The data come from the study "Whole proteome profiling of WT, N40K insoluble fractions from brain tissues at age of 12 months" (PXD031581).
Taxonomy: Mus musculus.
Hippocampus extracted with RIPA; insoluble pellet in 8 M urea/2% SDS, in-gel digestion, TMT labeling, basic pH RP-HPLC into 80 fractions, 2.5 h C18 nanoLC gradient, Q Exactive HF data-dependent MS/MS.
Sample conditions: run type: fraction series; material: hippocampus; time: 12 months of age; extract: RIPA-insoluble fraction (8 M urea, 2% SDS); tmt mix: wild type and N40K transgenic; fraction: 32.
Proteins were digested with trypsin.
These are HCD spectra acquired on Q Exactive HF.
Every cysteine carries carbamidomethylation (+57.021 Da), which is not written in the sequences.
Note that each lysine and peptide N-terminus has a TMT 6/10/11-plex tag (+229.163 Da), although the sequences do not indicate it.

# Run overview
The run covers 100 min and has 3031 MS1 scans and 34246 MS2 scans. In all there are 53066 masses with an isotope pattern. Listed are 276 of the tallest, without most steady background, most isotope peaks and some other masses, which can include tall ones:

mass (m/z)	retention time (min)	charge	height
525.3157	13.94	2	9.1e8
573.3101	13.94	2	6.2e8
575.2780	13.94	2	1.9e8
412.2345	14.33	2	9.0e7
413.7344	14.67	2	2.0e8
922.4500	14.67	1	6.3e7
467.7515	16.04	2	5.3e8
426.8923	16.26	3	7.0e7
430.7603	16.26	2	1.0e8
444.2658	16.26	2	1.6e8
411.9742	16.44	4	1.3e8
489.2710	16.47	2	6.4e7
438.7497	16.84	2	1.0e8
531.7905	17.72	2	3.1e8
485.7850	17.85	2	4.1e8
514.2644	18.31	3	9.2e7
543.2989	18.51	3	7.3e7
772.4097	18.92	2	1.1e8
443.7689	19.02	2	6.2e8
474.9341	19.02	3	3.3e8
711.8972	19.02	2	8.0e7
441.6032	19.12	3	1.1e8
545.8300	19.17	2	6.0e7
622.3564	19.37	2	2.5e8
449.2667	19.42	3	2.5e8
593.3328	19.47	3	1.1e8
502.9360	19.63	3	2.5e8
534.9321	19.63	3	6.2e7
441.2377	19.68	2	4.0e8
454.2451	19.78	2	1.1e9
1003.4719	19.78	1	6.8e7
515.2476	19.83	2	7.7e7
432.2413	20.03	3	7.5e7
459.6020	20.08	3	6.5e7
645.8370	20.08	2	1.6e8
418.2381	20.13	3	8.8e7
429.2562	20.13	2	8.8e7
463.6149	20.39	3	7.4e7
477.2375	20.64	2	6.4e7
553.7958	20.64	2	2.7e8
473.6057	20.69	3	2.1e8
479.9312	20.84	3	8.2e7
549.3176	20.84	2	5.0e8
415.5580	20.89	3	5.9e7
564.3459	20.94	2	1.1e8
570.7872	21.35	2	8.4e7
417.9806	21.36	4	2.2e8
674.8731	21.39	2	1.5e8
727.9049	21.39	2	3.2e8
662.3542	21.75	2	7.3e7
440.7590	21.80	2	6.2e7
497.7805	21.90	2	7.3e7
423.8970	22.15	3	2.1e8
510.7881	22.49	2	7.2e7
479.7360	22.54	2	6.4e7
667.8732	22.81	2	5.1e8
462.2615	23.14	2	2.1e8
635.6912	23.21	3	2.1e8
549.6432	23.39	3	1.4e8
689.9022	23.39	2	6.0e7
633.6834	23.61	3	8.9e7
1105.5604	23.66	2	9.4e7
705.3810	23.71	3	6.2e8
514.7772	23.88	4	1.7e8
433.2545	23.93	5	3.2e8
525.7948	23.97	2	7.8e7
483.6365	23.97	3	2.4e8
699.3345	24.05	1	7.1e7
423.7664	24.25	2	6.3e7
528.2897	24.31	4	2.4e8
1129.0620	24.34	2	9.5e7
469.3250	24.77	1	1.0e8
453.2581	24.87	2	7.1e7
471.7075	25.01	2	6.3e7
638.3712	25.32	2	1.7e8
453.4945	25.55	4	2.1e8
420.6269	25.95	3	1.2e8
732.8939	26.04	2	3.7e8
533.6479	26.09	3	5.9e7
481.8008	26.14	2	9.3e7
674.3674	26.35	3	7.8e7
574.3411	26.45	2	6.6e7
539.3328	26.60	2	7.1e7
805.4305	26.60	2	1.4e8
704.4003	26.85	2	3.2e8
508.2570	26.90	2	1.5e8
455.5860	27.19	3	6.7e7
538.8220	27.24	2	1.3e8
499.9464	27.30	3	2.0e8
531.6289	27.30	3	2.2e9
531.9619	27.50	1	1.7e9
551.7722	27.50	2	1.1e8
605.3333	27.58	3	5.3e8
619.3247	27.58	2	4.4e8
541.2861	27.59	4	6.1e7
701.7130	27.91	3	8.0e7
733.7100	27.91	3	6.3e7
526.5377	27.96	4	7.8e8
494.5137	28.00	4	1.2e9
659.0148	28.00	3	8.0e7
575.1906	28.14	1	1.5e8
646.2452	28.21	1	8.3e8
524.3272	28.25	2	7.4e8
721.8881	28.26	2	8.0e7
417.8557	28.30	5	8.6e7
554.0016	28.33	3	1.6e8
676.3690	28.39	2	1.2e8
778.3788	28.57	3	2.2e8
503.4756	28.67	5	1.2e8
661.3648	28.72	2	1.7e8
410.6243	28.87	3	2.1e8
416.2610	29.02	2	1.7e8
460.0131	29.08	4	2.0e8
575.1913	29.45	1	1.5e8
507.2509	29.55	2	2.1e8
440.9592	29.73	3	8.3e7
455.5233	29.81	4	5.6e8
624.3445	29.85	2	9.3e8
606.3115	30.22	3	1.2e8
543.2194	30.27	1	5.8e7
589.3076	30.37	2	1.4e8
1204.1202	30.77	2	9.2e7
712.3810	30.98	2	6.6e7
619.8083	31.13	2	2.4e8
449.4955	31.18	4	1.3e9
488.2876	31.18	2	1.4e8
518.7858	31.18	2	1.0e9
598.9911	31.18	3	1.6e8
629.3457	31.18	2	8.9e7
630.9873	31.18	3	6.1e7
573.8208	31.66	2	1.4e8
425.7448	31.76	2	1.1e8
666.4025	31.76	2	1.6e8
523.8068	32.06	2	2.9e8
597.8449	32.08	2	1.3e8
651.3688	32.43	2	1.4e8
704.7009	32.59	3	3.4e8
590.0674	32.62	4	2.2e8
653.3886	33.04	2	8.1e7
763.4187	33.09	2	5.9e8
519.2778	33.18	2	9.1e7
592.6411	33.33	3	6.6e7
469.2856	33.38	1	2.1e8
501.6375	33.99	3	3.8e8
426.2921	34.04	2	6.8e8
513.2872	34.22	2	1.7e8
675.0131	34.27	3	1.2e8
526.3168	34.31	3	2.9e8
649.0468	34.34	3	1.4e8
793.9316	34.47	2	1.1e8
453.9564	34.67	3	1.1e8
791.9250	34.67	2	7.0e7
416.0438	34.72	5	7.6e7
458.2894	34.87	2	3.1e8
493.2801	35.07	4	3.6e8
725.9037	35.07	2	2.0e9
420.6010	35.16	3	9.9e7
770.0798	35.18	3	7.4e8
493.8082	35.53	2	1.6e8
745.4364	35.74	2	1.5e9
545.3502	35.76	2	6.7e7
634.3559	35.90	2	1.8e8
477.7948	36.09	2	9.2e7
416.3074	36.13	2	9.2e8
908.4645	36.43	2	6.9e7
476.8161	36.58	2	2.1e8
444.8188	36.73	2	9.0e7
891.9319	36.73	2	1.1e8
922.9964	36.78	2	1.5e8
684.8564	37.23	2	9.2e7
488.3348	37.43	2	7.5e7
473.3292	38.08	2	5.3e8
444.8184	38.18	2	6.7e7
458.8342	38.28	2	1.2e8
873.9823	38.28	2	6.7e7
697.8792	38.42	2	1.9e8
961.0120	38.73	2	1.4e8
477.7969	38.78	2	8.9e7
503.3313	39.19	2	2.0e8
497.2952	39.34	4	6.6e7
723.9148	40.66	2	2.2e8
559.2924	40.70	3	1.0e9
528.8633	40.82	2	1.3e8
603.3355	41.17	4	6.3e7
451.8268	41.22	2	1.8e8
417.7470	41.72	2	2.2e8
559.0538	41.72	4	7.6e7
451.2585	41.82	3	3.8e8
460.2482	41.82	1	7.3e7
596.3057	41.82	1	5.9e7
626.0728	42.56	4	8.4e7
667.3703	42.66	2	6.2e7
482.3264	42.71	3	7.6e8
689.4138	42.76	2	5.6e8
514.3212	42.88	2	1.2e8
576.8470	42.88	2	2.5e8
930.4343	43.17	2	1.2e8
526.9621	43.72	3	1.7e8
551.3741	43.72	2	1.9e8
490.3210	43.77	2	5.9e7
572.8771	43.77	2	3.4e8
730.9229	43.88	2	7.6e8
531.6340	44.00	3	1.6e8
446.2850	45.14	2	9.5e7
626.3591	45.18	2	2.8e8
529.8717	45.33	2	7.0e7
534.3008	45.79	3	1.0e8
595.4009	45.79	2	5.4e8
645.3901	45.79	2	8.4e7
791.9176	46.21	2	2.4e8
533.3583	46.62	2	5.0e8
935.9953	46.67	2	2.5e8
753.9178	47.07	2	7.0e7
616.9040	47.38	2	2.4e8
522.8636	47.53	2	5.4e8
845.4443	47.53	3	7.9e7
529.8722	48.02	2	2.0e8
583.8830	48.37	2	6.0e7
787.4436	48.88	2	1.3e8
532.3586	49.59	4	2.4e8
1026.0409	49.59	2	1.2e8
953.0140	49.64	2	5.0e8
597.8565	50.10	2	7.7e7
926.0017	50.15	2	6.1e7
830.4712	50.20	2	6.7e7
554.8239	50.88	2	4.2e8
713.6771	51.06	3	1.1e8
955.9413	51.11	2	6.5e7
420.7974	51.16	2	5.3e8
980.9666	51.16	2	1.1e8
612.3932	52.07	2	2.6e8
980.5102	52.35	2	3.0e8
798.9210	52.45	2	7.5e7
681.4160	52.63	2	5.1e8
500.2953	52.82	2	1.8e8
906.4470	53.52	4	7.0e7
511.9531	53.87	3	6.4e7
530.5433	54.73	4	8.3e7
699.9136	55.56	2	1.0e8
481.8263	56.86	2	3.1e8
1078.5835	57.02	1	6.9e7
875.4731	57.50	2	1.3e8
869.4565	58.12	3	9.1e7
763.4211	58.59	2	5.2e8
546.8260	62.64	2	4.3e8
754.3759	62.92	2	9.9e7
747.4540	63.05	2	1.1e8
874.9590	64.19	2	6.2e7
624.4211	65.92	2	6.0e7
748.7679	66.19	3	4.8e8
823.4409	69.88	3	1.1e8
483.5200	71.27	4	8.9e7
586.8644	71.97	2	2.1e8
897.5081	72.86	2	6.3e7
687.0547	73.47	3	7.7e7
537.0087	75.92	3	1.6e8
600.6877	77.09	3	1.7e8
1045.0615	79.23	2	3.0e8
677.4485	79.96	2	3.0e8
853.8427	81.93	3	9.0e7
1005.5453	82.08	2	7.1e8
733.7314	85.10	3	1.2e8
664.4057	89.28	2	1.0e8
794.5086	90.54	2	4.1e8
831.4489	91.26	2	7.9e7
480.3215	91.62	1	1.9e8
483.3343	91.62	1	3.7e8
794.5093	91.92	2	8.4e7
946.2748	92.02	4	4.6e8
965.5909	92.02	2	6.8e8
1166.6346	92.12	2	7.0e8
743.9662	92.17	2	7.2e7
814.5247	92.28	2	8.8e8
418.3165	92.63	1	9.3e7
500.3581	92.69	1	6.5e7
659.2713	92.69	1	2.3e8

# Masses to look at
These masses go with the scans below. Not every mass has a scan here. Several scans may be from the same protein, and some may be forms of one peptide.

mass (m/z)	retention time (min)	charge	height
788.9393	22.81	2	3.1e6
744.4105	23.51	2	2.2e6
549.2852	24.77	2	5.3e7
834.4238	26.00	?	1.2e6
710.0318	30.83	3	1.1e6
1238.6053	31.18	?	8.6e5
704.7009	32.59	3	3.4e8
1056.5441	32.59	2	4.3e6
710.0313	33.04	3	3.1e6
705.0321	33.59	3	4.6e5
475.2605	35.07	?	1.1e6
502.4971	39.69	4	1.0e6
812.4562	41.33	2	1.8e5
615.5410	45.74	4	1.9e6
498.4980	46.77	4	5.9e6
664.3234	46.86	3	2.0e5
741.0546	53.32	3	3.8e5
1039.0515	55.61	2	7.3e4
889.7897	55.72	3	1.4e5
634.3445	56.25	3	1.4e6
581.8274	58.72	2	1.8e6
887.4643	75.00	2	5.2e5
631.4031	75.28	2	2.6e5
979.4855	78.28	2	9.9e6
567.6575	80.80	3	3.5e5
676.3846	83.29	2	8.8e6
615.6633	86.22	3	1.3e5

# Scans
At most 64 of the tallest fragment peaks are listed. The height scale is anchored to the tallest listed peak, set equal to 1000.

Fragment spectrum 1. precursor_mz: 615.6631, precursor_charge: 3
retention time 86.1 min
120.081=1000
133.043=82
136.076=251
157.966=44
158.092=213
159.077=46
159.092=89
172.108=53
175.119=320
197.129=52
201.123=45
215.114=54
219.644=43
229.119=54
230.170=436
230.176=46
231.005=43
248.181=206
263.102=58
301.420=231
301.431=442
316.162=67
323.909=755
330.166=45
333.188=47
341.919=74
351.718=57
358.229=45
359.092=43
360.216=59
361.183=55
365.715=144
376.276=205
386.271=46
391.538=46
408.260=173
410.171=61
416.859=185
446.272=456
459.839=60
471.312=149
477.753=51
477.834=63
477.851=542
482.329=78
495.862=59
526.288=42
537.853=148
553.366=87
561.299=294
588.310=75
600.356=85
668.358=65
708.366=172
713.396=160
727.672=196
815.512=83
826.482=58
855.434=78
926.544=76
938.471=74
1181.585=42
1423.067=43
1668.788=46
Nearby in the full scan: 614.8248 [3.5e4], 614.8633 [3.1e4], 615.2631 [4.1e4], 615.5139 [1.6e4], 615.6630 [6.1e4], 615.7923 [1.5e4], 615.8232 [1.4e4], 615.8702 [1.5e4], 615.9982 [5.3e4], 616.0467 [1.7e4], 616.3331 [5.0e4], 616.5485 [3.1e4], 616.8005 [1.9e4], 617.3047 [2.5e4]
What it could be:
#1 RLACLM[Oxidation]FFDITGR (0.99)
Explained peaks: 175.12 (y1) | 333.19 (y3) | 446.27 (y4) | 561.30 (y5) | 708.37 (y6) | 855.43 (y7) | 386.27 (b1) | 365.72 (b4^2+) | 158.09 (y1-17) | 215.11 (y2-17) | 316.16 (y3-17) | 938.47 (y8-64) | 482.33 (b2-17) | 553.37 (b3-17) | 713.40 (b4-17) | 826.48 (b5-17) | 926.54 (b6-64) | 330.17 (internal-DIT) | 410.17 (internal-FFD) | 120.08 (imm F) | 133.04 (imm C(cam)) | 230.17 (intact tag)

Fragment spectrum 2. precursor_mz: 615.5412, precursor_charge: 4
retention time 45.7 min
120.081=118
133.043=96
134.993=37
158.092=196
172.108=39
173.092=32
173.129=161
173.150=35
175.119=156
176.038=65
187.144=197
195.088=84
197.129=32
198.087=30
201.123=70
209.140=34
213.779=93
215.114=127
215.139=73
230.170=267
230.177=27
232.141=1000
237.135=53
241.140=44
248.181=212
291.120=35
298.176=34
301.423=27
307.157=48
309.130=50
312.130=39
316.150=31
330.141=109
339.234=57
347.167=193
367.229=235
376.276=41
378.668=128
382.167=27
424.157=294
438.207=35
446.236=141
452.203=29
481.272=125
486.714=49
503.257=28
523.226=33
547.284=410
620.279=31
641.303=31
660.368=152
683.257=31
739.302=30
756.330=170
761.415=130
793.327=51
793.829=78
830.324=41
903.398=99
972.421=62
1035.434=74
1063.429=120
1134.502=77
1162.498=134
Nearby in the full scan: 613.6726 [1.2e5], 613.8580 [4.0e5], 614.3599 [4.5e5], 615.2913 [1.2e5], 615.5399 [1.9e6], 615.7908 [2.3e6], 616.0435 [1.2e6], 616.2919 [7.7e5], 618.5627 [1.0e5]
What it could be:
#1 HNCDFCVHGNDITLTVDGR (0.99)
Explained peaks: 175.12 (y1) | 232.14 (y2) | 347.17 (y3) | 446.24 (y4) | 547.28 (y5) | 660.37 (y6) | 761.42 (y7) | 367.23 (b1) | 481.27 (b2) | 241.14 (b2^2+) | 641.30 (b3) | 756.33 (b4) | 378.67 (b4^2+) | 903.40 (b5) | 452.20 (b5^2+) | 1063.43 (b6) | 1162.50 (b7) | 793.33 (b11^2+) | 158.09 (y1-17) | 215.11 (y2-17) | 330.14 (y3-17) | 739.30 (b4-17) | 1134.50 (b18-17^2+) | 339.23 (a1) | 1035.43 (a6) | 173.13 (internal-TV-28) | 187.14 (internal-IT-28) | 195.09 (internal-HG) | 197.13 (internal-IT-18) | 201.12 (internal-TV) | 209.14 (internal-VH-28) | 215.14 (internal-IT) | 237.14 (internal-VH) | 309.13 (internal-HGN) | 316.15 (internal-TVD) | 424.16 (internal-HGND) | 120.08 (imm F) | 133.04 (imm C(cam)) | 230.17 (intact tag) | 793.83 (b11^2+ M+1)

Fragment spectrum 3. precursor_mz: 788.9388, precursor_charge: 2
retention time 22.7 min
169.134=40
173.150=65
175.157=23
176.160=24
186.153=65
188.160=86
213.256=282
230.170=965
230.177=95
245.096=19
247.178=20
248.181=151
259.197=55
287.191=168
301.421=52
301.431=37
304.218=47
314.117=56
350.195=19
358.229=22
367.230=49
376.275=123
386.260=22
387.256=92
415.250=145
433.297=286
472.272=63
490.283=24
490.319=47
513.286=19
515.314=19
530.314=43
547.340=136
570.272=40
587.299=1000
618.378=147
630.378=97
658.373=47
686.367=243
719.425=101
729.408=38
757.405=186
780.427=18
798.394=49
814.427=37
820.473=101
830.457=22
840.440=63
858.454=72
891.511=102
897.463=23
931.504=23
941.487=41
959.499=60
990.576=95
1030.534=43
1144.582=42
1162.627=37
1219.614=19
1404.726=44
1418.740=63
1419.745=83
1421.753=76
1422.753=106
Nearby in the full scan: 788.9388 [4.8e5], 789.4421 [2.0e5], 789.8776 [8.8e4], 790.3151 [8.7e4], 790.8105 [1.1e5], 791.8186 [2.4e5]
What it could be:
#1 GQGDVATTANGK (0.99)
Explained peaks: 376.28 (y1) | 433.30 (y2) | 547.34 (y3) | 618.38 (y4) | 719.43 (y5) | 820.47 (y6) | 891.51 (y7) | 990.58 (y8) | 1162.63 (y10) | 287.19 (b1) | 415.25 (b2) | 472.27 (b3) | 587.30 (b4) | 686.37 (b5) | 757.41 (b6) | 858.45 (b7) | 959.50 (b8) | 1030.53 (b9) | 1144.58 (b10) | 530.31 (y3-17) | 570.27 (b4-17) | 840.44 (b7-18) | 941.49 (b8-18) | 259.20 (a1) | 387.26 (a2) | 658.37 (a5) | 729.41 (a6) | 830.46 (a7) | 931.50 (a8) | 780.43 (precursor-17^2+) | 230.17 (intact tag)

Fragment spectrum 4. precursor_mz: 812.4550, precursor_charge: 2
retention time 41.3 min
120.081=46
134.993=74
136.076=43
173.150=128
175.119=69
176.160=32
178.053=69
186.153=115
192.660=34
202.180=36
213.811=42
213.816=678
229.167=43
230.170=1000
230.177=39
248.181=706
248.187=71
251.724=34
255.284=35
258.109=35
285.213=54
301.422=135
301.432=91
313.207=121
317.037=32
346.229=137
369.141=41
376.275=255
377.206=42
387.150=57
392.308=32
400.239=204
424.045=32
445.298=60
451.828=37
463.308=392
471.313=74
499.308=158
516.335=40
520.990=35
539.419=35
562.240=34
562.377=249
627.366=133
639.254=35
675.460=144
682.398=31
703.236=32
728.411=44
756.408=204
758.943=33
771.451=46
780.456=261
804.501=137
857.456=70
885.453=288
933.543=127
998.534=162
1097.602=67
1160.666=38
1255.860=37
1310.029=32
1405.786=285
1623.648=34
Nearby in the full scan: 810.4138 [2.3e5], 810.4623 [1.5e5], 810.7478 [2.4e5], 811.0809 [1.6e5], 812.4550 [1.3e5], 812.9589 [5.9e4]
What it could be:
#1 M[Oxidation]SVQEEIVSK (0.99)
Explained peaks: 376.28 (y1) | 463.31 (y2) | 562.38 (y3) | 675.46 (y4) | 804.50 (y5) | 933.54 (y6) | 1160.67 (y8) | 377.21 (b1) | 445.30 (y2-18) | 400.24 (b2-64) | 499.31 (b3-64) | 627.37 (b4-64) | 756.41 (b5-64) | 885.45 (b6-64) | 998.53 (b7-64) | 1097.60 (b8-64) | 780.46 (precursor-64^2+) | 230.17 (intact tag)

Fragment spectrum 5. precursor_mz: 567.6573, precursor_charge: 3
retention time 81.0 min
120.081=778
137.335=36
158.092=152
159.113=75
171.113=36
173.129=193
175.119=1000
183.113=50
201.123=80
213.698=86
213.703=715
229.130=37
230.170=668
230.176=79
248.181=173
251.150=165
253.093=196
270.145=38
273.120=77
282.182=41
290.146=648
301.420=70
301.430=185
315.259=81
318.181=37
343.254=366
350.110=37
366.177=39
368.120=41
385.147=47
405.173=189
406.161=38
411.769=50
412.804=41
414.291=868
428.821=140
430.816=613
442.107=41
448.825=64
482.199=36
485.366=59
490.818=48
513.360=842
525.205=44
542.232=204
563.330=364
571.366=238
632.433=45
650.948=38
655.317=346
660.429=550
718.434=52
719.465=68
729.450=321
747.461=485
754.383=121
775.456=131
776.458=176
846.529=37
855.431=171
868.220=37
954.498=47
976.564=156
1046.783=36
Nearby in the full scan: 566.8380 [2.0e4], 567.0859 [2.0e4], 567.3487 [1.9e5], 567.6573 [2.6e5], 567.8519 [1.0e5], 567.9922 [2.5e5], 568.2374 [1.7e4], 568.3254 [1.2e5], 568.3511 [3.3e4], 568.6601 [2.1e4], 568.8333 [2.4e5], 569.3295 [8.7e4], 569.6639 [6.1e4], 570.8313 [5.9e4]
What it could be:
#1 IAVFSVTVLHDDR (0.99)
Explained peaks: 175.12 (y1) | 290.15 (y2) | 405.17 (y3) | 542.23 (y4) | 655.32 (y5) | 754.38 (y6) | 855.43 (y7) | 954.50 (y8) | 343.25 (b1) | 414.29 (b2) | 513.36 (b3) | 660.43 (b4) | 747.46 (b5) | 846.53 (b6) | 158.09 (y1-17) | 273.12 (y2-17) | 525.21 (y4-17) | 729.45 (b5-18) | 315.26 (a1) | 485.37 (a3) | 632.43 (a4) | 719.47 (a5) | 171.11 (internal-AV) | 173.13 (internal-VT-28) | 183.11 (internal-VT-18) | 201.12 (internal-VT) | 251.15 (internal-LH) | 253.09 (internal-HD) | 318.18 (internal-AVF) | 366.18 (internal-LHD) | 368.12 (internal-HDD) | 120.08 (imm F) | 230.17 (intact tag)
Probable co-eluting peptide: ILDFGLAR [z=2] - 563.33 (y5) | 571.37 (b3) | 718.43 (b4) | 775.46 (b5)

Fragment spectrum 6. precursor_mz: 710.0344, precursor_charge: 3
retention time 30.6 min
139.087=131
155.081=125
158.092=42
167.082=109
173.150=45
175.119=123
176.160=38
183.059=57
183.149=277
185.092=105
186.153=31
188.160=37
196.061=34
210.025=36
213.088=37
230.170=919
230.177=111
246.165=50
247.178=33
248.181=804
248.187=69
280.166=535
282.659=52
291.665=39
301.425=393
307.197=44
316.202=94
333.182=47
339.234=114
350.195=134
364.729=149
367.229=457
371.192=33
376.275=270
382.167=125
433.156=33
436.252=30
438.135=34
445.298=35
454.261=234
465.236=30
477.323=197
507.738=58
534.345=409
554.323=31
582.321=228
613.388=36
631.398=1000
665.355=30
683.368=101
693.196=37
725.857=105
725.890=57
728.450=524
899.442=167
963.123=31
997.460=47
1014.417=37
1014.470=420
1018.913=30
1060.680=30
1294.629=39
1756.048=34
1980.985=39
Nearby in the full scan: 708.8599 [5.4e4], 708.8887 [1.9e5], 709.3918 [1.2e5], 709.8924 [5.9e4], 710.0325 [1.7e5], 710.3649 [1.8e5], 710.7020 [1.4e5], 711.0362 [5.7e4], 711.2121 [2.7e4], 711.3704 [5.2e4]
What it could be:
#1 HSQTTDDP[Oxidation]LCPPGTK (0.75)
Explained peaks: 376.28 (y1) | 477.32 (y2) | 534.35 (y3) | 631.40 (y4) | 316.20 (y4^2+) | 728.45 (y5) | 364.73 (y5^2+) | 367.23 (b1) | 454.26 (b2) | 582.32 (b3) | 291.67 (b3^2+) | 683.37 (b4) | 899.44 (b6) | 1014.47 (b7) | 507.74 (b7^2+) | 613.39 (y4-18) | 307.20 (y4-18^2+) | 436.25 (b2-18) | 282.66 (b3-18^2+) | 665.36 (b4-18) | 333.18 (b4-18^2+) | 339.23 (a1) | 554.32 (a3) | 155.08 (internal-PG) | 433.16 (internal-TTDD) | 230.17 (intact tag)

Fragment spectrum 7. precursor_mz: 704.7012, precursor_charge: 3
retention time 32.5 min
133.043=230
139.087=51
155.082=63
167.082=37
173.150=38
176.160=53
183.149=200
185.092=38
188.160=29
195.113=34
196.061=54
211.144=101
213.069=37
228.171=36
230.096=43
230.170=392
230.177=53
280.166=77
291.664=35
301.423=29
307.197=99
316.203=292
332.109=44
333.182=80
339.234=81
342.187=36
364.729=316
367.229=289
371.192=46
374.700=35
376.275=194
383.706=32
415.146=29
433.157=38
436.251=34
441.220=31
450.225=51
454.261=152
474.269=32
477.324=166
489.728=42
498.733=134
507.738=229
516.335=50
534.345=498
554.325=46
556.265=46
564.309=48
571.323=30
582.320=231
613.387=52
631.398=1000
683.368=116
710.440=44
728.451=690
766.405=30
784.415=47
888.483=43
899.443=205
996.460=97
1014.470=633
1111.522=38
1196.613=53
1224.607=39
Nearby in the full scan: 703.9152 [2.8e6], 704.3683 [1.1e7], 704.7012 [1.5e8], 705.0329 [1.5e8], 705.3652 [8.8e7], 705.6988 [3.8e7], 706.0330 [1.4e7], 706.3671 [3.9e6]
What it could be:
#1 HSQTTDDPLCPPGTK (0.99)
Explained peaks: 376.28 (y1) | 477.32 (y2) | 534.35 (y3) | 631.40 (y4) | 316.20 (y4^2+) | 728.45 (y5) | 364.73 (y5^2+) | 888.48 (y6) | 367.23 (b1) | 454.26 (b2) | 582.32 (b3) | 291.66 (b3^2+) | 683.37 (b4) | 342.19 (b4^2+) | 784.42 (b5) | 899.44 (b6) | 450.23 (b6^2+) | 1014.47 (b7) | 507.74 (b7^2+) | 1111.52 (b8) | 556.27 (b8^2+) | 1224.61 (b9) | 516.34 (y3-18) | 613.39 (y4-18) | 307.20 (y4-18^2+) | 710.44 (y5-18) | 1196.61 (y9-17) | 436.25 (b2-18) | 564.31 (b3-18) | 333.18 (b4-18^2+) | 766.41 (b5-18) | 383.71 (b5-18^2+) | 441.22 (b6-18^2+) | 996.46 (b7-18) | 498.73 (b7-18^2+) | 339.23 (a1) | 554.33 (a3) | 155.08 (internal-PG) | 183.15 (internal-PL-28) | 195.11 (internal-PP) | 211.14 (internal-PL) | 332.11 (internal-TDD) | 433.16 (internal-TTDD) | 133.04 (imm C(cam)) | 230.17 (intact tag)

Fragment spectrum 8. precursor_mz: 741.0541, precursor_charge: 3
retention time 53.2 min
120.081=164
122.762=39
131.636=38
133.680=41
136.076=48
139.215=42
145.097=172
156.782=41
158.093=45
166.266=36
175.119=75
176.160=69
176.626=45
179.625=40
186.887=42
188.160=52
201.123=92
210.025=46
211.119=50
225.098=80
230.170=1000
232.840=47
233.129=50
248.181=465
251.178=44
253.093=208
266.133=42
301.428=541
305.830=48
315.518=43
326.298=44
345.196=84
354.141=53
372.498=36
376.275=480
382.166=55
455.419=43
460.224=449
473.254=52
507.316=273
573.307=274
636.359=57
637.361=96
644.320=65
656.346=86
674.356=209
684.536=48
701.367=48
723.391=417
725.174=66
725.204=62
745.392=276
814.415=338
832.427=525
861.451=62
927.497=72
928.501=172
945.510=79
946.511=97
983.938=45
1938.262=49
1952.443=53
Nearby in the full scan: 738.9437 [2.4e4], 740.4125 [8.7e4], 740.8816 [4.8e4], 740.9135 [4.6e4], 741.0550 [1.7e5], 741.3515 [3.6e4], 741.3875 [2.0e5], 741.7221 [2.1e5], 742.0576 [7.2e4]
What it could be:
#1 DDITASLVTTDHSEMK (0.99)
Explained peaks: 376.28 (y1) | 507.32 (y2) | 636.36 (y3) | 723.39 (y4) | 345.20 (b1) | 460.22 (b2) | 573.31 (b3) | 674.36 (b4) | 745.39 (b5) | 832.43 (b6) | 945.51 (b7) | 656.35 (b4-18) | 814.42 (b6-18) | 927.50 (b7-18) | 201.12 (internal-SL) | 225.10 (internal-HS) | 253.09 (internal-DH) | 354.14 (internal-TDH) | 230.17 (intact tag)

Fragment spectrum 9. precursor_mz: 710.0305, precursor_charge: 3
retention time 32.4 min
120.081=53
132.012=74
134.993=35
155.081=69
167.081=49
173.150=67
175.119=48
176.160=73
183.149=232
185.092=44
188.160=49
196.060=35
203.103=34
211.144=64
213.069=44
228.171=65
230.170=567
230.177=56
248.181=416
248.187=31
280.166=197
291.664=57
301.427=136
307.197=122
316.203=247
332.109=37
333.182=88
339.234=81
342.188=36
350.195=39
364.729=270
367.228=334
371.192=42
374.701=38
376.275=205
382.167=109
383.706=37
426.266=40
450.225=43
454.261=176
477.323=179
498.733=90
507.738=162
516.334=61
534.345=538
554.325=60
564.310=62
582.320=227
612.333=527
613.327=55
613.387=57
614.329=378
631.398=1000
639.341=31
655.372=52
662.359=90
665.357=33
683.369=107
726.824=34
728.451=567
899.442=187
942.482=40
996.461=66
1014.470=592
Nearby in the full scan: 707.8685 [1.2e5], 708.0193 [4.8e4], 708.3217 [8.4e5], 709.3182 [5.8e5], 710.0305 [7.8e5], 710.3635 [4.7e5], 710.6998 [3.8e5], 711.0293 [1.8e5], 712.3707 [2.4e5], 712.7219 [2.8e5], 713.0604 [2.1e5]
What it could be: no confident match

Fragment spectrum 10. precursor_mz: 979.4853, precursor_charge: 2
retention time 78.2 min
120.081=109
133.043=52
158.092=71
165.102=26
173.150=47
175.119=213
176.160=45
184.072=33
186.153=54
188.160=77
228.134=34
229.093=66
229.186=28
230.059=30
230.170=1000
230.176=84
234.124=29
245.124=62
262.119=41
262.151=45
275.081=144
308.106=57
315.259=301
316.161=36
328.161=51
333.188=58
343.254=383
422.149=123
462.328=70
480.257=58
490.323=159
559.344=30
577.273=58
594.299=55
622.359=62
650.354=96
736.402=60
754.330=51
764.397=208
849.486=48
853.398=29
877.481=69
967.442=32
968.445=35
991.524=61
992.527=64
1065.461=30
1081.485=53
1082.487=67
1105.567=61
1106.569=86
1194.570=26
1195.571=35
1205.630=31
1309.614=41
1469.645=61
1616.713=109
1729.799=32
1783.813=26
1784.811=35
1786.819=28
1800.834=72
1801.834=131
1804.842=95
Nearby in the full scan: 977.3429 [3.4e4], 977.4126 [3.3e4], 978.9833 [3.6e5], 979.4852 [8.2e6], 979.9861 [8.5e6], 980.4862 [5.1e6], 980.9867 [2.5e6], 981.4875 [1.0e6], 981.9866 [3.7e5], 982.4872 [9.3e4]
What it could be:
#1 LFCNINNVCNFASR (0.99)
Explained peaks: 175.12 (y1) | 262.15 (y2) | 333.19 (y3) | 480.26 (y4) | 594.30 (y5) | 754.33 (y6) | 853.40 (y7) | 967.44 (y8) | 1081.49 (y9) | 1194.57 (y10) | 343.25 (b1) | 490.32 (b2) | 650.35 (b3) | 764.40 (b4) | 877.48 (b5) | 991.52 (b6) | 1105.57 (b7) | 158.09 (y1-17) | 245.12 (y2-17) | 316.16 (y3-17) | 577.27 (y5-17) | 315.26 (a1) | 462.33 (a2) | 622.36 (a3) | 736.40 (a4) | 849.49 (a5) | 228.13 (internal-NI) | 229.09 (internal-NN) | 234.12 (internal-NF-28) | 262.12 (internal-NF) | 275.08 (internal-CN) | 308.11 (internal-FC) | 328.16 (internal-NNV) | 422.15 (internal-FCN) | 120.08 (imm F) | 133.04 (imm C(cam)) | 230.17 (intact tag) | 968.45 (y8 M+1) | 992.53 (b6 M+1) | 1082.49 (y9 M+1) | 1195.57 (y10 M+1)

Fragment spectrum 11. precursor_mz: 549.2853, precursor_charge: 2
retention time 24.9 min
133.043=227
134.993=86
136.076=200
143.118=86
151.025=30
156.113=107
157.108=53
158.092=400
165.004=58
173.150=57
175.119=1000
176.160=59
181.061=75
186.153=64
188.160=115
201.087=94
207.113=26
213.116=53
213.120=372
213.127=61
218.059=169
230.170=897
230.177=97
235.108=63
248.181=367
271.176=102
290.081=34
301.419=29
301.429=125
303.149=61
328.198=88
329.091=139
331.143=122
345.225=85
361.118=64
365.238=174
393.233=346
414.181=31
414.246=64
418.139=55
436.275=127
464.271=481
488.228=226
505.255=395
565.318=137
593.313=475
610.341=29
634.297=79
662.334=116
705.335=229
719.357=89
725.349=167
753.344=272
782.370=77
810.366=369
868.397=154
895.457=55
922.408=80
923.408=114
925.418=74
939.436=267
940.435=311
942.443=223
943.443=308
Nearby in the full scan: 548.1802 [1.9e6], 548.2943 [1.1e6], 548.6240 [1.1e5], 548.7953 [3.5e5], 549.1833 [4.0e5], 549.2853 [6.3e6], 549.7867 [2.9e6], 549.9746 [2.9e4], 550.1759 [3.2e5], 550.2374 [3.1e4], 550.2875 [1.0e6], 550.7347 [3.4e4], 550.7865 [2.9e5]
What it could be:
#1 YAECGLR (0.99)
Explained peaks: 175.12 (y1) | 345.23 (y3) | 505.26 (y4) | 634.30 (y5) | 705.34 (y6) | 393.23 (b1) | 464.27 (b2) | 593.31 (b3) | 753.34 (b4) | 810.37 (b5) | 157.11 (y1-18) | 158.09 (y1-17) | 271.18 (y2-17) | 328.20 (y3-17) | 488.23 (y4-17) | 365.24 (a1) | 436.28 (a2) | 565.32 (a3) | 725.35 (a4) | 782.37 (a5) | 201.09 (internal-AE) | 218.06 (internal-CG) | 290.08 (internal-EC) | 331.14 (internal-CGL) | 361.12 (internal-AEC) | 418.14 (internal-AECG) | 133.04 (imm C(cam)) | 136.08 (imm Y) | 230.17 (intact tag)

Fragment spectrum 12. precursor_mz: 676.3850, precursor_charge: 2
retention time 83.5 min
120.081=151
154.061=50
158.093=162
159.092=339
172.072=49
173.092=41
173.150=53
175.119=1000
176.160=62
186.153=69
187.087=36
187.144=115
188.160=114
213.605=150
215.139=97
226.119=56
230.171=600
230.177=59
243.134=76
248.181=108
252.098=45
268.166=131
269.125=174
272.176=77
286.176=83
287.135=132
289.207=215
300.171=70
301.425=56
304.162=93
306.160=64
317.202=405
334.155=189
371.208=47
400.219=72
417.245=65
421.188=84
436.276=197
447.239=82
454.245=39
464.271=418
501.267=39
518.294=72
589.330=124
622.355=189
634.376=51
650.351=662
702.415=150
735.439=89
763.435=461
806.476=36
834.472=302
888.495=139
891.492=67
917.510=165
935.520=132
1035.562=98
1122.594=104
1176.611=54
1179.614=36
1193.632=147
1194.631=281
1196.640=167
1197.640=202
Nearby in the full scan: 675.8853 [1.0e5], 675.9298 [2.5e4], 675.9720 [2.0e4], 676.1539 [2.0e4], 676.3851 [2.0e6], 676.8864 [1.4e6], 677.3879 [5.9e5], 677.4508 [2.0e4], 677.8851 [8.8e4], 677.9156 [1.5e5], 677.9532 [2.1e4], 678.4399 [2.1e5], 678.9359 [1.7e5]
What it could be:
#1 SFWLATIER (0.99)
Explained peaks: 175.12 (y1) | 304.16 (y2) | 417.25 (y3) | 518.29 (y4) | 589.33 (y5) | 702.42 (y6) | 888.50 (y7) | 1035.56 (y8) | 317.20 (b1) | 464.27 (b2) | 650.35 (b3) | 763.44 (b4) | 834.47 (b5) | 935.52 (b6) | 158.09 (y1-17) | 287.14 (y2-17) | 400.22 (y3-17) | 501.27 (y4-17) | 917.51 (b6-18) | 289.21 (a1) | 436.28 (a2) | 622.36 (a3) | 735.44 (a4) | 806.48 (a5) | 173.09 (internal-AT) | 187.14 (internal-TI-28) | 215.14 (internal-TI) | 243.13 (internal-IE) | 268.17 (internal-LAT-18) | 272.18 (internal-WL-28) | 286.18 (internal-LAT) | 300.17 (internal-WL) | 306.16 (internal-FW-28) | 334.16 (internal-FW) | 371.21 (internal-WLA) | 447.24 (internal-FWL) | 120.08 (imm F) | 159.09 (imm W) | 230.17 (intact tag)

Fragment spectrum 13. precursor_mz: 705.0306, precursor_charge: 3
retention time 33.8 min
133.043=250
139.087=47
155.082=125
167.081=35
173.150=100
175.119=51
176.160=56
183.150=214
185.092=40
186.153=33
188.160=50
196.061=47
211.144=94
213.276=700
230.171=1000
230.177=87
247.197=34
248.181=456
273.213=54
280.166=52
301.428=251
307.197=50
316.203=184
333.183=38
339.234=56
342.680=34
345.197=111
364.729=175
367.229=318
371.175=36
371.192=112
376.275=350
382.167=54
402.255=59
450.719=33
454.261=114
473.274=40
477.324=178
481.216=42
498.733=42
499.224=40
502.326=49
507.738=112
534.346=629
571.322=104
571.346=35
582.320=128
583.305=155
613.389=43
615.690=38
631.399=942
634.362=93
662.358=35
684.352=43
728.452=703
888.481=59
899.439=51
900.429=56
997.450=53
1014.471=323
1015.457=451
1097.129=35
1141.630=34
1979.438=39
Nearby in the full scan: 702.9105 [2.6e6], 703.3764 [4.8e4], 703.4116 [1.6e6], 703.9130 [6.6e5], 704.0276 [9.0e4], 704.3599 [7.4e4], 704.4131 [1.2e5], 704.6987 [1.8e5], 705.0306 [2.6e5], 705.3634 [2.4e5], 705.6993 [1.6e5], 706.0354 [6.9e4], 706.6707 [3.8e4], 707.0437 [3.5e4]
Compared with scan 7, the neutral mass is about 0.99 Da heavier. Recurring here: scan 7's y1, y2, y3, y4, y4^2+, y5, y5^2+ and y6. Moved by the same mass, divided by the ion's charge: that scan's b3 to 583.31, b4 to 684.35, b4^2+ to 342.68, b6 to 900.43, b6^2+ to 450.72.
What it could be:
#1 HSQ[Deamidated]TTDDPLCPPGTK (0.95)
Explained peaks: 376.28 (y1) | 477.32 (y2) | 534.35 (y3) | 631.40 (y4) | 316.20 (y4^2+) | 728.45 (y5) | 364.73 (y5^2+) | 888.48 (y6) | 367.23 (b1) | 454.26 (b2) | 583.31 (b3) | 684.35 (b4) | 342.68 (b4^2+) | 900.43 (b6) | 450.72 (b6^2+) | 1015.46 (b7) | 613.39 (y4-18) | 307.20 (y4-18^2+) | 997.45 (b7-18) | 499.22 (b7-18^2+) | 339.23 (a1) | 155.08 (internal-PG) | 183.15 (internal-PL-28) | 211.14 (internal-PL) | 371.18 (internal-PLC) | 133.04 (imm C(cam)) | 230.17 (intact tag)

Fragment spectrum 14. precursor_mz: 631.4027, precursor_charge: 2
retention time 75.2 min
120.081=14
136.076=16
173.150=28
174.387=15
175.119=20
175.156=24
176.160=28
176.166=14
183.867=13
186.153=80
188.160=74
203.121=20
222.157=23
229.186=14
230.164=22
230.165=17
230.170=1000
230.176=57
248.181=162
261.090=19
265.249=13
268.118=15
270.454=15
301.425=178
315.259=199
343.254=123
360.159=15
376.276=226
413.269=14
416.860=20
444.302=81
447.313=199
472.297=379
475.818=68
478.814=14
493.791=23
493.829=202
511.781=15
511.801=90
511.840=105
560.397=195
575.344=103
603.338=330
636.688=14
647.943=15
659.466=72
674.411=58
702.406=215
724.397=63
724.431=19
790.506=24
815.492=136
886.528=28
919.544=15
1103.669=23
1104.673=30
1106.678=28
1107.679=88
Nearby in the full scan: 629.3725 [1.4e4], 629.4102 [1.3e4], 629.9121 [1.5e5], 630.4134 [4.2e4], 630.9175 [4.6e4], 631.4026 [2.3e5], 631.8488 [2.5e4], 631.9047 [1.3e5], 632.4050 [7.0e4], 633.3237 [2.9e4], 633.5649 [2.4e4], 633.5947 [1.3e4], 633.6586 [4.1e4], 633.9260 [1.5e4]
What it could be:
#1 LEMVLAK (0.99)
Explained peaks: 376.28 (y1) | 447.31 (y2) | 560.40 (y3) | 659.47 (y4) | 790.51 (y5) | 919.54 (y6) | 343.25 (b1) | 472.30 (b2) | 603.34 (b3) | 702.41 (b4) | 815.49 (b5) | 886.53 (b6) | 315.26 (a1) | 444.30 (a2) | 575.34 (a3) | 674.41 (a4) | 261.09 (internal-EM) | 360.16 (internal-EMV) | 230.17 (intact tag)

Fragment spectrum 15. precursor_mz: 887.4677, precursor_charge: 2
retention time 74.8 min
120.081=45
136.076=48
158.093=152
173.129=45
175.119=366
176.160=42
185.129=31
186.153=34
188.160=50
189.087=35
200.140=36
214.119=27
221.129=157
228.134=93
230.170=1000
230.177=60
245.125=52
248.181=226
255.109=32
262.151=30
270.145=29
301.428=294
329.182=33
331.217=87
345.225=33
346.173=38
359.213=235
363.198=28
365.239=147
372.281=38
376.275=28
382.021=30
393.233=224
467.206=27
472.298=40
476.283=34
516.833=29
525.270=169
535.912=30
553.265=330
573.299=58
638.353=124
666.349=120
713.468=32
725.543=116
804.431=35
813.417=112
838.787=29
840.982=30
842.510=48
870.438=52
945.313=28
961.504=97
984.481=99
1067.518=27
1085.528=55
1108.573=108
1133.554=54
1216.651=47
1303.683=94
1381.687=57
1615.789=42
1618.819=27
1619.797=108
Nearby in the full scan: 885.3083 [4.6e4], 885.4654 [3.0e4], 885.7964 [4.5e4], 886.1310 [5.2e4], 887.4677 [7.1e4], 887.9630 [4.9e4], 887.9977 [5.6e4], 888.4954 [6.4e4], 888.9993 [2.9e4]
What it could be:
#1 YCLFGNTVNLTSR (0.99)
Explained peaks: 175.12 (y1) | 262.15 (y2) | 363.20 (y3) | 476.28 (y4) | 961.50 (y9) | 1108.57 (y10) | 1381.69 (y12) | 393.23 (b1) | 553.27 (b2) | 666.35 (b3) | 813.42 (b4) | 870.44 (b5) | 984.48 (b6) | 1085.53 (b7) | 158.09 (y1-17) | 245.13 (y2-17) | 346.17 (y3-17) | 573.30 (y5-17) | 1067.52 (b7-18) | 365.24 (a1) | 525.27 (a2) | 638.35 (a3) | 189.09 (internal-TS) | 200.14 (internal-NL-28) | 214.12 (internal-VN) | 228.13 (internal-NL) | 329.18 (internal-NLT) | 120.08 (imm F) | 136.08 (imm Y) | 230.17 (intact tag)
Probable co-eluting peptide: EISSTGEEALALAVR [z=2] - 345.23 (y3) | 472.30 (b2) | 713.47 (y7) | 804.43 (b6) | 842.51 (y8) | 1133.55 (b9) | 1216.65 (y12) | 1303.68 (y13)

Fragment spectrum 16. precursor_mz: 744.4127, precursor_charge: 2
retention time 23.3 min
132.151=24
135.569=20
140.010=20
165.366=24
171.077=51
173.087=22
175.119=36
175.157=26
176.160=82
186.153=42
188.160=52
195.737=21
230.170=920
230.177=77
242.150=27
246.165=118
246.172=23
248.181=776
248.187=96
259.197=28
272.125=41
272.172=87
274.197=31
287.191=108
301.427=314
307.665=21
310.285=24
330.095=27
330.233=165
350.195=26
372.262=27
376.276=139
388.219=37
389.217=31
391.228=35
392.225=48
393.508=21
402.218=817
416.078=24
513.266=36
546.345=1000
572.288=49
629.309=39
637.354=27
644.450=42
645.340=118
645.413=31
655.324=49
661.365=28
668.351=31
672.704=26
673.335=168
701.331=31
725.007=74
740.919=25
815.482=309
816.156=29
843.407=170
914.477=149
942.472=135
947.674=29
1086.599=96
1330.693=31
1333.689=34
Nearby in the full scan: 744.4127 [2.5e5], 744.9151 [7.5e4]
What it could be:
#1 GDP[Oxidation]GTP[Oxidation]GVP[Oxidation]GK (0.75)
Explained peaks: 376.28 (y1) | 546.35 (y3) | 645.41 (y4) | 815.48 (y6) | 1086.60 (y9) | 287.19 (b1) | 402.22 (b2) | 572.29 (b4) | 673.34 (b5) | 843.41 (b7) | 942.47 (b8) | 655.32 (b5-18) | 259.20 (a1) | 645.34 (a5) | 914.48 (a8) | 171.08 (internal-P[Oxidation]G) | 272.13 (internal-P[Oxidation]GT) | 230.17 (intact tag)

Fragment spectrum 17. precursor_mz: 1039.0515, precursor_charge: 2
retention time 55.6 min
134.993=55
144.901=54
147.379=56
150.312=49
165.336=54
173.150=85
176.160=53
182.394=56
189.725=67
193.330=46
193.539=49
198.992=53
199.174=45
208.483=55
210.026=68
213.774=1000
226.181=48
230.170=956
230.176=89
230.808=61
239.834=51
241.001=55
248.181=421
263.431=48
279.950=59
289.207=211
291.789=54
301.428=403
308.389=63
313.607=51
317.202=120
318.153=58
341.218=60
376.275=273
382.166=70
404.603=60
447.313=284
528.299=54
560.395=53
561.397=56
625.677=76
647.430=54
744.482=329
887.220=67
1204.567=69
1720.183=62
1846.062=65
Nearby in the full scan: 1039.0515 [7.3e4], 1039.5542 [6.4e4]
What it could be:
#1 SPGTSMN[Deamidated]GLEEPSIAK (0.85)
Explained peaks: 376.28 (y1) | 447.31 (y2) | 560.40 (y3) | 647.43 (y4) | 744.48 (y5) | 317.20 (b1) | 1204.57 (b10) | 289.21 (a1) | 230.17 (intact tag)

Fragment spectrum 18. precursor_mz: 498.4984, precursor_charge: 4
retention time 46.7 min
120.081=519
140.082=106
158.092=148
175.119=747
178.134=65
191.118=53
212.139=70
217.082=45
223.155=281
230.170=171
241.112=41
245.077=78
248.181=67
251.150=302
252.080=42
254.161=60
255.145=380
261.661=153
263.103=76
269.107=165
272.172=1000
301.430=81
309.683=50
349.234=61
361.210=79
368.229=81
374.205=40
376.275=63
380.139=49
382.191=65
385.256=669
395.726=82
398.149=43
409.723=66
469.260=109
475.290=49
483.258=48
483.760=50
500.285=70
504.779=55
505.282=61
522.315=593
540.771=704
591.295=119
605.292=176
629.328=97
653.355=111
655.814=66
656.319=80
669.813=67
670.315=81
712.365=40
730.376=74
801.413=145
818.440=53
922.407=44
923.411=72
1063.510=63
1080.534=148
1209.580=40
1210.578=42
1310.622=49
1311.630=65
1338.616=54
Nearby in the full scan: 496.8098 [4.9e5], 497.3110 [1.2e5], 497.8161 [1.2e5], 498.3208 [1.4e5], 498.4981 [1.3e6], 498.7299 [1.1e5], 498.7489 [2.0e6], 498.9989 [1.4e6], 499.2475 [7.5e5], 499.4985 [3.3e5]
What it could be:
#1 MRETAFDEEMHLPR (0.99)
Explained peaks: 175.12 (y1) | 272.17 (y2) | 385.26 (y3) | 522.32 (y4) | 261.66 (y4^2+) | 653.36 (y5) | 361.21 (b1) | 374.21 (b4^2+) | 818.44 (b5) | 409.72 (b5^2+) | 483.26 (b6^2+) | 1080.53 (b7) | 540.77 (b7^2+) | 1209.58 (b8) | 605.29 (b8^2+) | 1338.62 (b9) | 669.81 (b9^2+) | 158.09 (y1-17) | 254.16 (y2-18) | 255.15 (y2-17) | 368.23 (y3-17) | 500.29 (b2-17) | 629.33 (b3-17) | 730.38 (b4-17) | 801.41 (b5-17) | 1063.51 (b7-17) | 1310.62 (a9) | 217.08 (internal-DE-28) | 223.16 (internal-HL-28) | 241.11 (internal-MH-28) | 245.08 (internal-DE) | 251.15 (internal-HL) | 263.10 (internal-FD) | 269.11 (internal-MH) | 380.14 (internal-EMH-18) | 382.19 (internal-MHL) | 398.15 (internal-EMH) | 120.08 (imm F) | 230.17 (intact tag) | 483.76 (b6^2+ M+1) | 670.32 (b9^2+ M+1) | 1210.58 (b8 M+1) | 1311.63 (a9 M+1)

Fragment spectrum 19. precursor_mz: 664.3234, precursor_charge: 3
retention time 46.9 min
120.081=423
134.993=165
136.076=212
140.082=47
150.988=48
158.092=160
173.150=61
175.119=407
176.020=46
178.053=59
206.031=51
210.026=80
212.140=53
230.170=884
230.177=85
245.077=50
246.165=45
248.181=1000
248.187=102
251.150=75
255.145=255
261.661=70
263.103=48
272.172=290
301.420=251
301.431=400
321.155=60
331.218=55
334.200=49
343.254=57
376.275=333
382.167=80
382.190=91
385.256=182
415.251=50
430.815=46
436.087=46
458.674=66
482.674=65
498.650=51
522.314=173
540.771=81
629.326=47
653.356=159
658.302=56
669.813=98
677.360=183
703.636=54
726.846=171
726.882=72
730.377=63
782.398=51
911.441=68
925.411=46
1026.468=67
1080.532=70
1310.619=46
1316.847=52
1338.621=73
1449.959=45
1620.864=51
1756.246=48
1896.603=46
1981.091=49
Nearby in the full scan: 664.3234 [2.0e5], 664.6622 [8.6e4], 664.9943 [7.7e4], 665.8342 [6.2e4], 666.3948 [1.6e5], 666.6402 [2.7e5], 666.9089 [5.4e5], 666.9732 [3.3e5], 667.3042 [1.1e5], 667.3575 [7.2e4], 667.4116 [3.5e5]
Same neutral mass as scan 18, at another charge and at about the same time. The peaks in common include scan 18's b9, b9^2+, y1, y2, y3, y4, y4^2+ and y5.
What it could be:
#1 MRETAFDEEMHLPR (0.90)
Explained peaks: 175.12 (y1) | 272.17 (y2) | 385.26 (y3) | 522.31 (y4) | 261.66 (y4^2+) | 653.36 (y5) | 782.40 (y6) | 911.44 (y7) | 1026.47 (y8) | 1080.53 (b7) | 540.77 (b7^2+) | 1338.62 (b9) | 669.81 (b9^2+) | 158.09 (y1-17) | 255.15 (y2-17) | 629.33 (b3-17) | 730.38 (b4-17) | 1310.62 (a9) | 382.19 (internal-MHL) | 120.08 (imm F) | 230.17 (intact tag)

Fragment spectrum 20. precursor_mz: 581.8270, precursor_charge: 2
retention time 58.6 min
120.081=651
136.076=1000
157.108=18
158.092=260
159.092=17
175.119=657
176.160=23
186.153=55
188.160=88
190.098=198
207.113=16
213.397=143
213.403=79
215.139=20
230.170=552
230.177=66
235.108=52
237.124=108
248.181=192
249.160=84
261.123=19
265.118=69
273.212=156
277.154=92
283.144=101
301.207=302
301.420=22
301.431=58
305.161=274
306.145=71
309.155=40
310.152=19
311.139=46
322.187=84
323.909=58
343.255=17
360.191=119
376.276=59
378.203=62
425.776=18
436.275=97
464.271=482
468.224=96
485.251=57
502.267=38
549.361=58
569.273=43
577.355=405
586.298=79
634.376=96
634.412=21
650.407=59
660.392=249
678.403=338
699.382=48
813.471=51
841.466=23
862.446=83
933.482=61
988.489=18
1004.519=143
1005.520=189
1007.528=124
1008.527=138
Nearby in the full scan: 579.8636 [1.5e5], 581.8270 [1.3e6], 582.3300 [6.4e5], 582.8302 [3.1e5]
What it could be:
#1 AYLTYFR (0.99)
Explained peaks: 175.12 (y1) | 322.19 (y2) | 485.25 (y3) | 586.30 (y4) | 699.38 (y5) | 862.45 (y6) | 301.21 (b1) | 464.27 (b2) | 577.36 (b3) | 678.40 (b4) | 841.47 (b5) | 157.11 (y1-18) | 158.09 (y1-17) | 305.16 (y2-17) | 468.22 (y3-17) | 569.27 (y4-17) | 660.39 (b4-18) | 273.21 (a1) | 436.28 (a2) | 549.36 (a3) | 650.41 (a4) | 813.47 (a5) | 215.14 (internal-LT) | 237.12 (internal-TY-28) | 249.16 (internal-YL-28) | 265.12 (internal-TY) | 277.15 (internal-YL) | 283.14 (internal-YF-28) | 311.14 (internal-YF) | 360.19 (internal-YLT-18) | 378.20 (internal-YLT) | 120.08 (imm F) | 136.08 (imm Y) | 230.17 (intact tag)

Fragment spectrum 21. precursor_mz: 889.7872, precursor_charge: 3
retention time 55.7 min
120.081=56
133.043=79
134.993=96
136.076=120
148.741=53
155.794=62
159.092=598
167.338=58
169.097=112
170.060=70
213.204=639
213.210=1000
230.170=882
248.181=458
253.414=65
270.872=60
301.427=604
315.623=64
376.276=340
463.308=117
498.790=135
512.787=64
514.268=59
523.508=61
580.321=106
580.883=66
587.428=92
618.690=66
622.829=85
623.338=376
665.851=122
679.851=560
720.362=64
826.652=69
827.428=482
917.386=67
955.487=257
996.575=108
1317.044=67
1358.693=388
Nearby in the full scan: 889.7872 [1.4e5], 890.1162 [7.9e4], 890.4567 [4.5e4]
What it could be:
#1 KGCGYYGNPAWQGFCSK (0.99)
Explained peaks: 376.28 (y1) | 463.31 (y2) | 623.34 (y3) | 827.43 (y5) | 955.49 (y6) | 587.43 (b1) | 512.79 (b5^2+) | 622.83 (b7^2+) | 1358.69 (b8) | 679.85 (b8^2+) | 169.10 (internal-PA) | 120.08 (imm F) | 133.04 (imm C(cam)) | 136.08 (imm Y) | 159.09 (imm W) | 230.17 (intact tag)

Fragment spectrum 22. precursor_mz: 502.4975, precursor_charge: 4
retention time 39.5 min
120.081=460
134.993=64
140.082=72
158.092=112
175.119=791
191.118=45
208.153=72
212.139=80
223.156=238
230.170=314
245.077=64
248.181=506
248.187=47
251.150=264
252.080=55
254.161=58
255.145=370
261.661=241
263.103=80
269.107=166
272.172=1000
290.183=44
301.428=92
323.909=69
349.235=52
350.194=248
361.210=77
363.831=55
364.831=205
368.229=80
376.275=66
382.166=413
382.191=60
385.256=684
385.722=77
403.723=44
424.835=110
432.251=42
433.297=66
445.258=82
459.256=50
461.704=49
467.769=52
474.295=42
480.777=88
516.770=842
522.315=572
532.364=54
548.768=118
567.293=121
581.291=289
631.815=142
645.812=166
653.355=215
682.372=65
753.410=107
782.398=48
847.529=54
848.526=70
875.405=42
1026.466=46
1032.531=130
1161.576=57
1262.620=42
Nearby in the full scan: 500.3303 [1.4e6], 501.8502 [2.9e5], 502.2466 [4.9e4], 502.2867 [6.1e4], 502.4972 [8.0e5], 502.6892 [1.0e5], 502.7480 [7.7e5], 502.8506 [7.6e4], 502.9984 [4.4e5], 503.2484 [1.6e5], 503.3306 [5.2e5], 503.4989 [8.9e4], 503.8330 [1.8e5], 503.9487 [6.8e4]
Against scan 18, this peptide measures about 16.00 Da heavier. Recurring here: scan 18's y1, y2, y3, y4, y4^2+ and y5. Shifted by that mass, divided by the ion's charge: scan 18's b7^2+ to 548.77.
What it could be:
#1 M[Oxidation]RETAFDEEMHLPR (0.99)
Explained peaks: 175.12 (y1) | 272.17 (y2) | 385.26 (y3) | 522.32 (y4) | 261.66 (y4^2+) | 653.36 (y5) | 782.40 (y6) | 1026.47 (y8) | 548.77 (b7^2+) | 158.09 (y1-17) | 254.16 (y2-18) | 255.15 (y2-17) | 368.23 (y3-17) | 1032.53 (b7-64) | 1161.58 (b8-64) | 223.16 (internal-HL-28) | 245.08 (internal-DE) | 251.15 (internal-HL) | 263.10 (internal-FD) | 269.11 (internal-MH) | 382.19 (internal-MHL) | 120.08 (imm F) | 230.17 (intact tag)

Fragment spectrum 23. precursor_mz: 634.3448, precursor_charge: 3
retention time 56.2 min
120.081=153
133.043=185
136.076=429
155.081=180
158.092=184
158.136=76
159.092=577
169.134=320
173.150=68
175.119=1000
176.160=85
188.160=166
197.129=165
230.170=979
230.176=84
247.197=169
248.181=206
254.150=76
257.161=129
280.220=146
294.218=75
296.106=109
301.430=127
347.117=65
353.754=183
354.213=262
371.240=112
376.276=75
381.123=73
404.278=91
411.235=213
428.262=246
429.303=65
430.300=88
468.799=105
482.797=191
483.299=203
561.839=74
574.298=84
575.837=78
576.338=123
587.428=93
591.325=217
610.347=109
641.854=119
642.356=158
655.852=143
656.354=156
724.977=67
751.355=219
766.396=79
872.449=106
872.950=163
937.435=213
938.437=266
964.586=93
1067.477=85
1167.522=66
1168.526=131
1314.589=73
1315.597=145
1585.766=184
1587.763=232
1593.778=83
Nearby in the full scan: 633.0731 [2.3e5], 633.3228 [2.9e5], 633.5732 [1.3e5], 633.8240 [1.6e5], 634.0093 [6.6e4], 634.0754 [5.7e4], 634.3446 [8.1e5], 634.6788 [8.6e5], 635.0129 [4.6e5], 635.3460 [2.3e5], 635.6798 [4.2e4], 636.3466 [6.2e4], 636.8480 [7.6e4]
What it could be:
#1 KFTEWCYGPVR (0.99)
Explained peaks: 175.12 (y1) | 371.24 (y3) | 428.26 (y4) | 591.33 (y5) | 751.36 (y6) | 937.44 (y7) | 1167.52 (y9) | 1314.59 (y10) | 587.43 (b1) | 294.22 (b1^2+) | 964.59 (b4) | 482.80 (b4^2+) | 575.84 (b5^2+) | 655.85 (b6^2+) | 158.09 (y1-17) | 257.16 (y2-17) | 354.21 (y3-17) | 411.24 (y4-17) | 574.30 (y5-17) | 155.08 (internal-GP) | 169.13 (internal-PV-28) | 197.13 (internal-PV) | 254.15 (internal-GPV) | 347.12 (internal-WC) | 381.12 (internal-CYG) | 120.08 (imm F) | 133.04 (imm C(cam)) | 136.08 (imm Y) | 159.09 (imm W) | 230.17 (intact tag) | 483.30 (b4^2+ M+1) | 656.35 (b6^2+ M+1)

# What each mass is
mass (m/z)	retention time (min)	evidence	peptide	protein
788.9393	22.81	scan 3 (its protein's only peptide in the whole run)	GQGDVATTANGK	Mapk8ip3 (rests on one peptide)
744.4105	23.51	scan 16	GDP[Oxidation]GTP[Oxidation]GVP[Oxidation]GK (uncertain)	Col4a1, if the peptide is right
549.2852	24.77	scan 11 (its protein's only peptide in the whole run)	YAECGLR	Gpx4 (rests on one peptide)
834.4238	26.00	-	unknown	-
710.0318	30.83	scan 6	HSQTTDDP[Oxidation]LCPPGTK (uncertain)	Col4a1, if the peptide is right
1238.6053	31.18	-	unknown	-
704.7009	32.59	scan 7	HSQTTDDPLCPPGTK	Col4a1
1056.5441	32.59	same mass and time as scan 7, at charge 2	HSQTTDDPLCPPGTK	Col4a1
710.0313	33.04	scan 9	unknown	-
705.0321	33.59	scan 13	HSQ[Deamidated]TTDDPLCPPGTK	Col4a1
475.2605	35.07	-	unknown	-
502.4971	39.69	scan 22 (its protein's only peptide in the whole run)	M[Oxidation]RETAFDEEMHLPR	Gprc5b (rests on one peptide)
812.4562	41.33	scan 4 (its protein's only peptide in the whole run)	M[Oxidation]SVQEEIVSK	Crisp1 (rests on one peptide)
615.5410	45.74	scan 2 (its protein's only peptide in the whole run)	HNCDFCVHGNDITLTVDGR	Pcyt2 (rests on one peptide)
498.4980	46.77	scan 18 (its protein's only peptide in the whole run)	MRETAFDEEMHLPR	Gprc5b (rests on one peptide)
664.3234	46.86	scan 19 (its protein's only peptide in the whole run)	MRETAFDEEMHLPR	Gprc5b (rests on one peptide)
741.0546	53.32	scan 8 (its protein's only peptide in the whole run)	DDITASLVTTDHSEMK	Ptpn23 (rests on one peptide)
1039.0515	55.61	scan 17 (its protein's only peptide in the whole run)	SPGTSMN[Deamidated]GLEEPSIAK	Mical3 (rests on one peptide)
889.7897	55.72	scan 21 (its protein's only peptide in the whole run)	KGCGYYGNPAWQGFCSK	Rabgef1 (rests on one peptide)
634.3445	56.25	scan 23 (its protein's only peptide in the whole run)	KFTEWCYGPVR	Trpv2 (rests on one peptide)
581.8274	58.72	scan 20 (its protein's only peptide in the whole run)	AYLTYFR	Pcmtd1 (rests on one peptide)
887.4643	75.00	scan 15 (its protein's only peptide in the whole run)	YCLFGNTVNLTSR	Gucy1b1 (rests on one peptide)
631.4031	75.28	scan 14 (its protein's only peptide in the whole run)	LEMVLAK	Clasp2 (or a close relative) (rests on one peptide)
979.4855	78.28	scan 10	LFCNINNVCNFASR	Col4a1 (or a close relative)
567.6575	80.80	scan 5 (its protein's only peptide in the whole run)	IAVFSVTVLHDDR	Dip2a (rests on one peptide)
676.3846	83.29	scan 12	SFWLATIER	Col4a1
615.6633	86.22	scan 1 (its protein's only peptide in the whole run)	RLACLM[Oxidation]FFDITGR	Calhm4 (rests on one peptide)

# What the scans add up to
- Scans 7, 10, 12 and 13: 3 peptides of Collagen alpha-1(IV) chain (Col4a1, P02463). These scans cover residues 1451-1465, 1503-1516 and 1630-1638 of its 1669 residues. 1 of the peptides could also come from a close relative. Scans 6 and 16 may belong here too.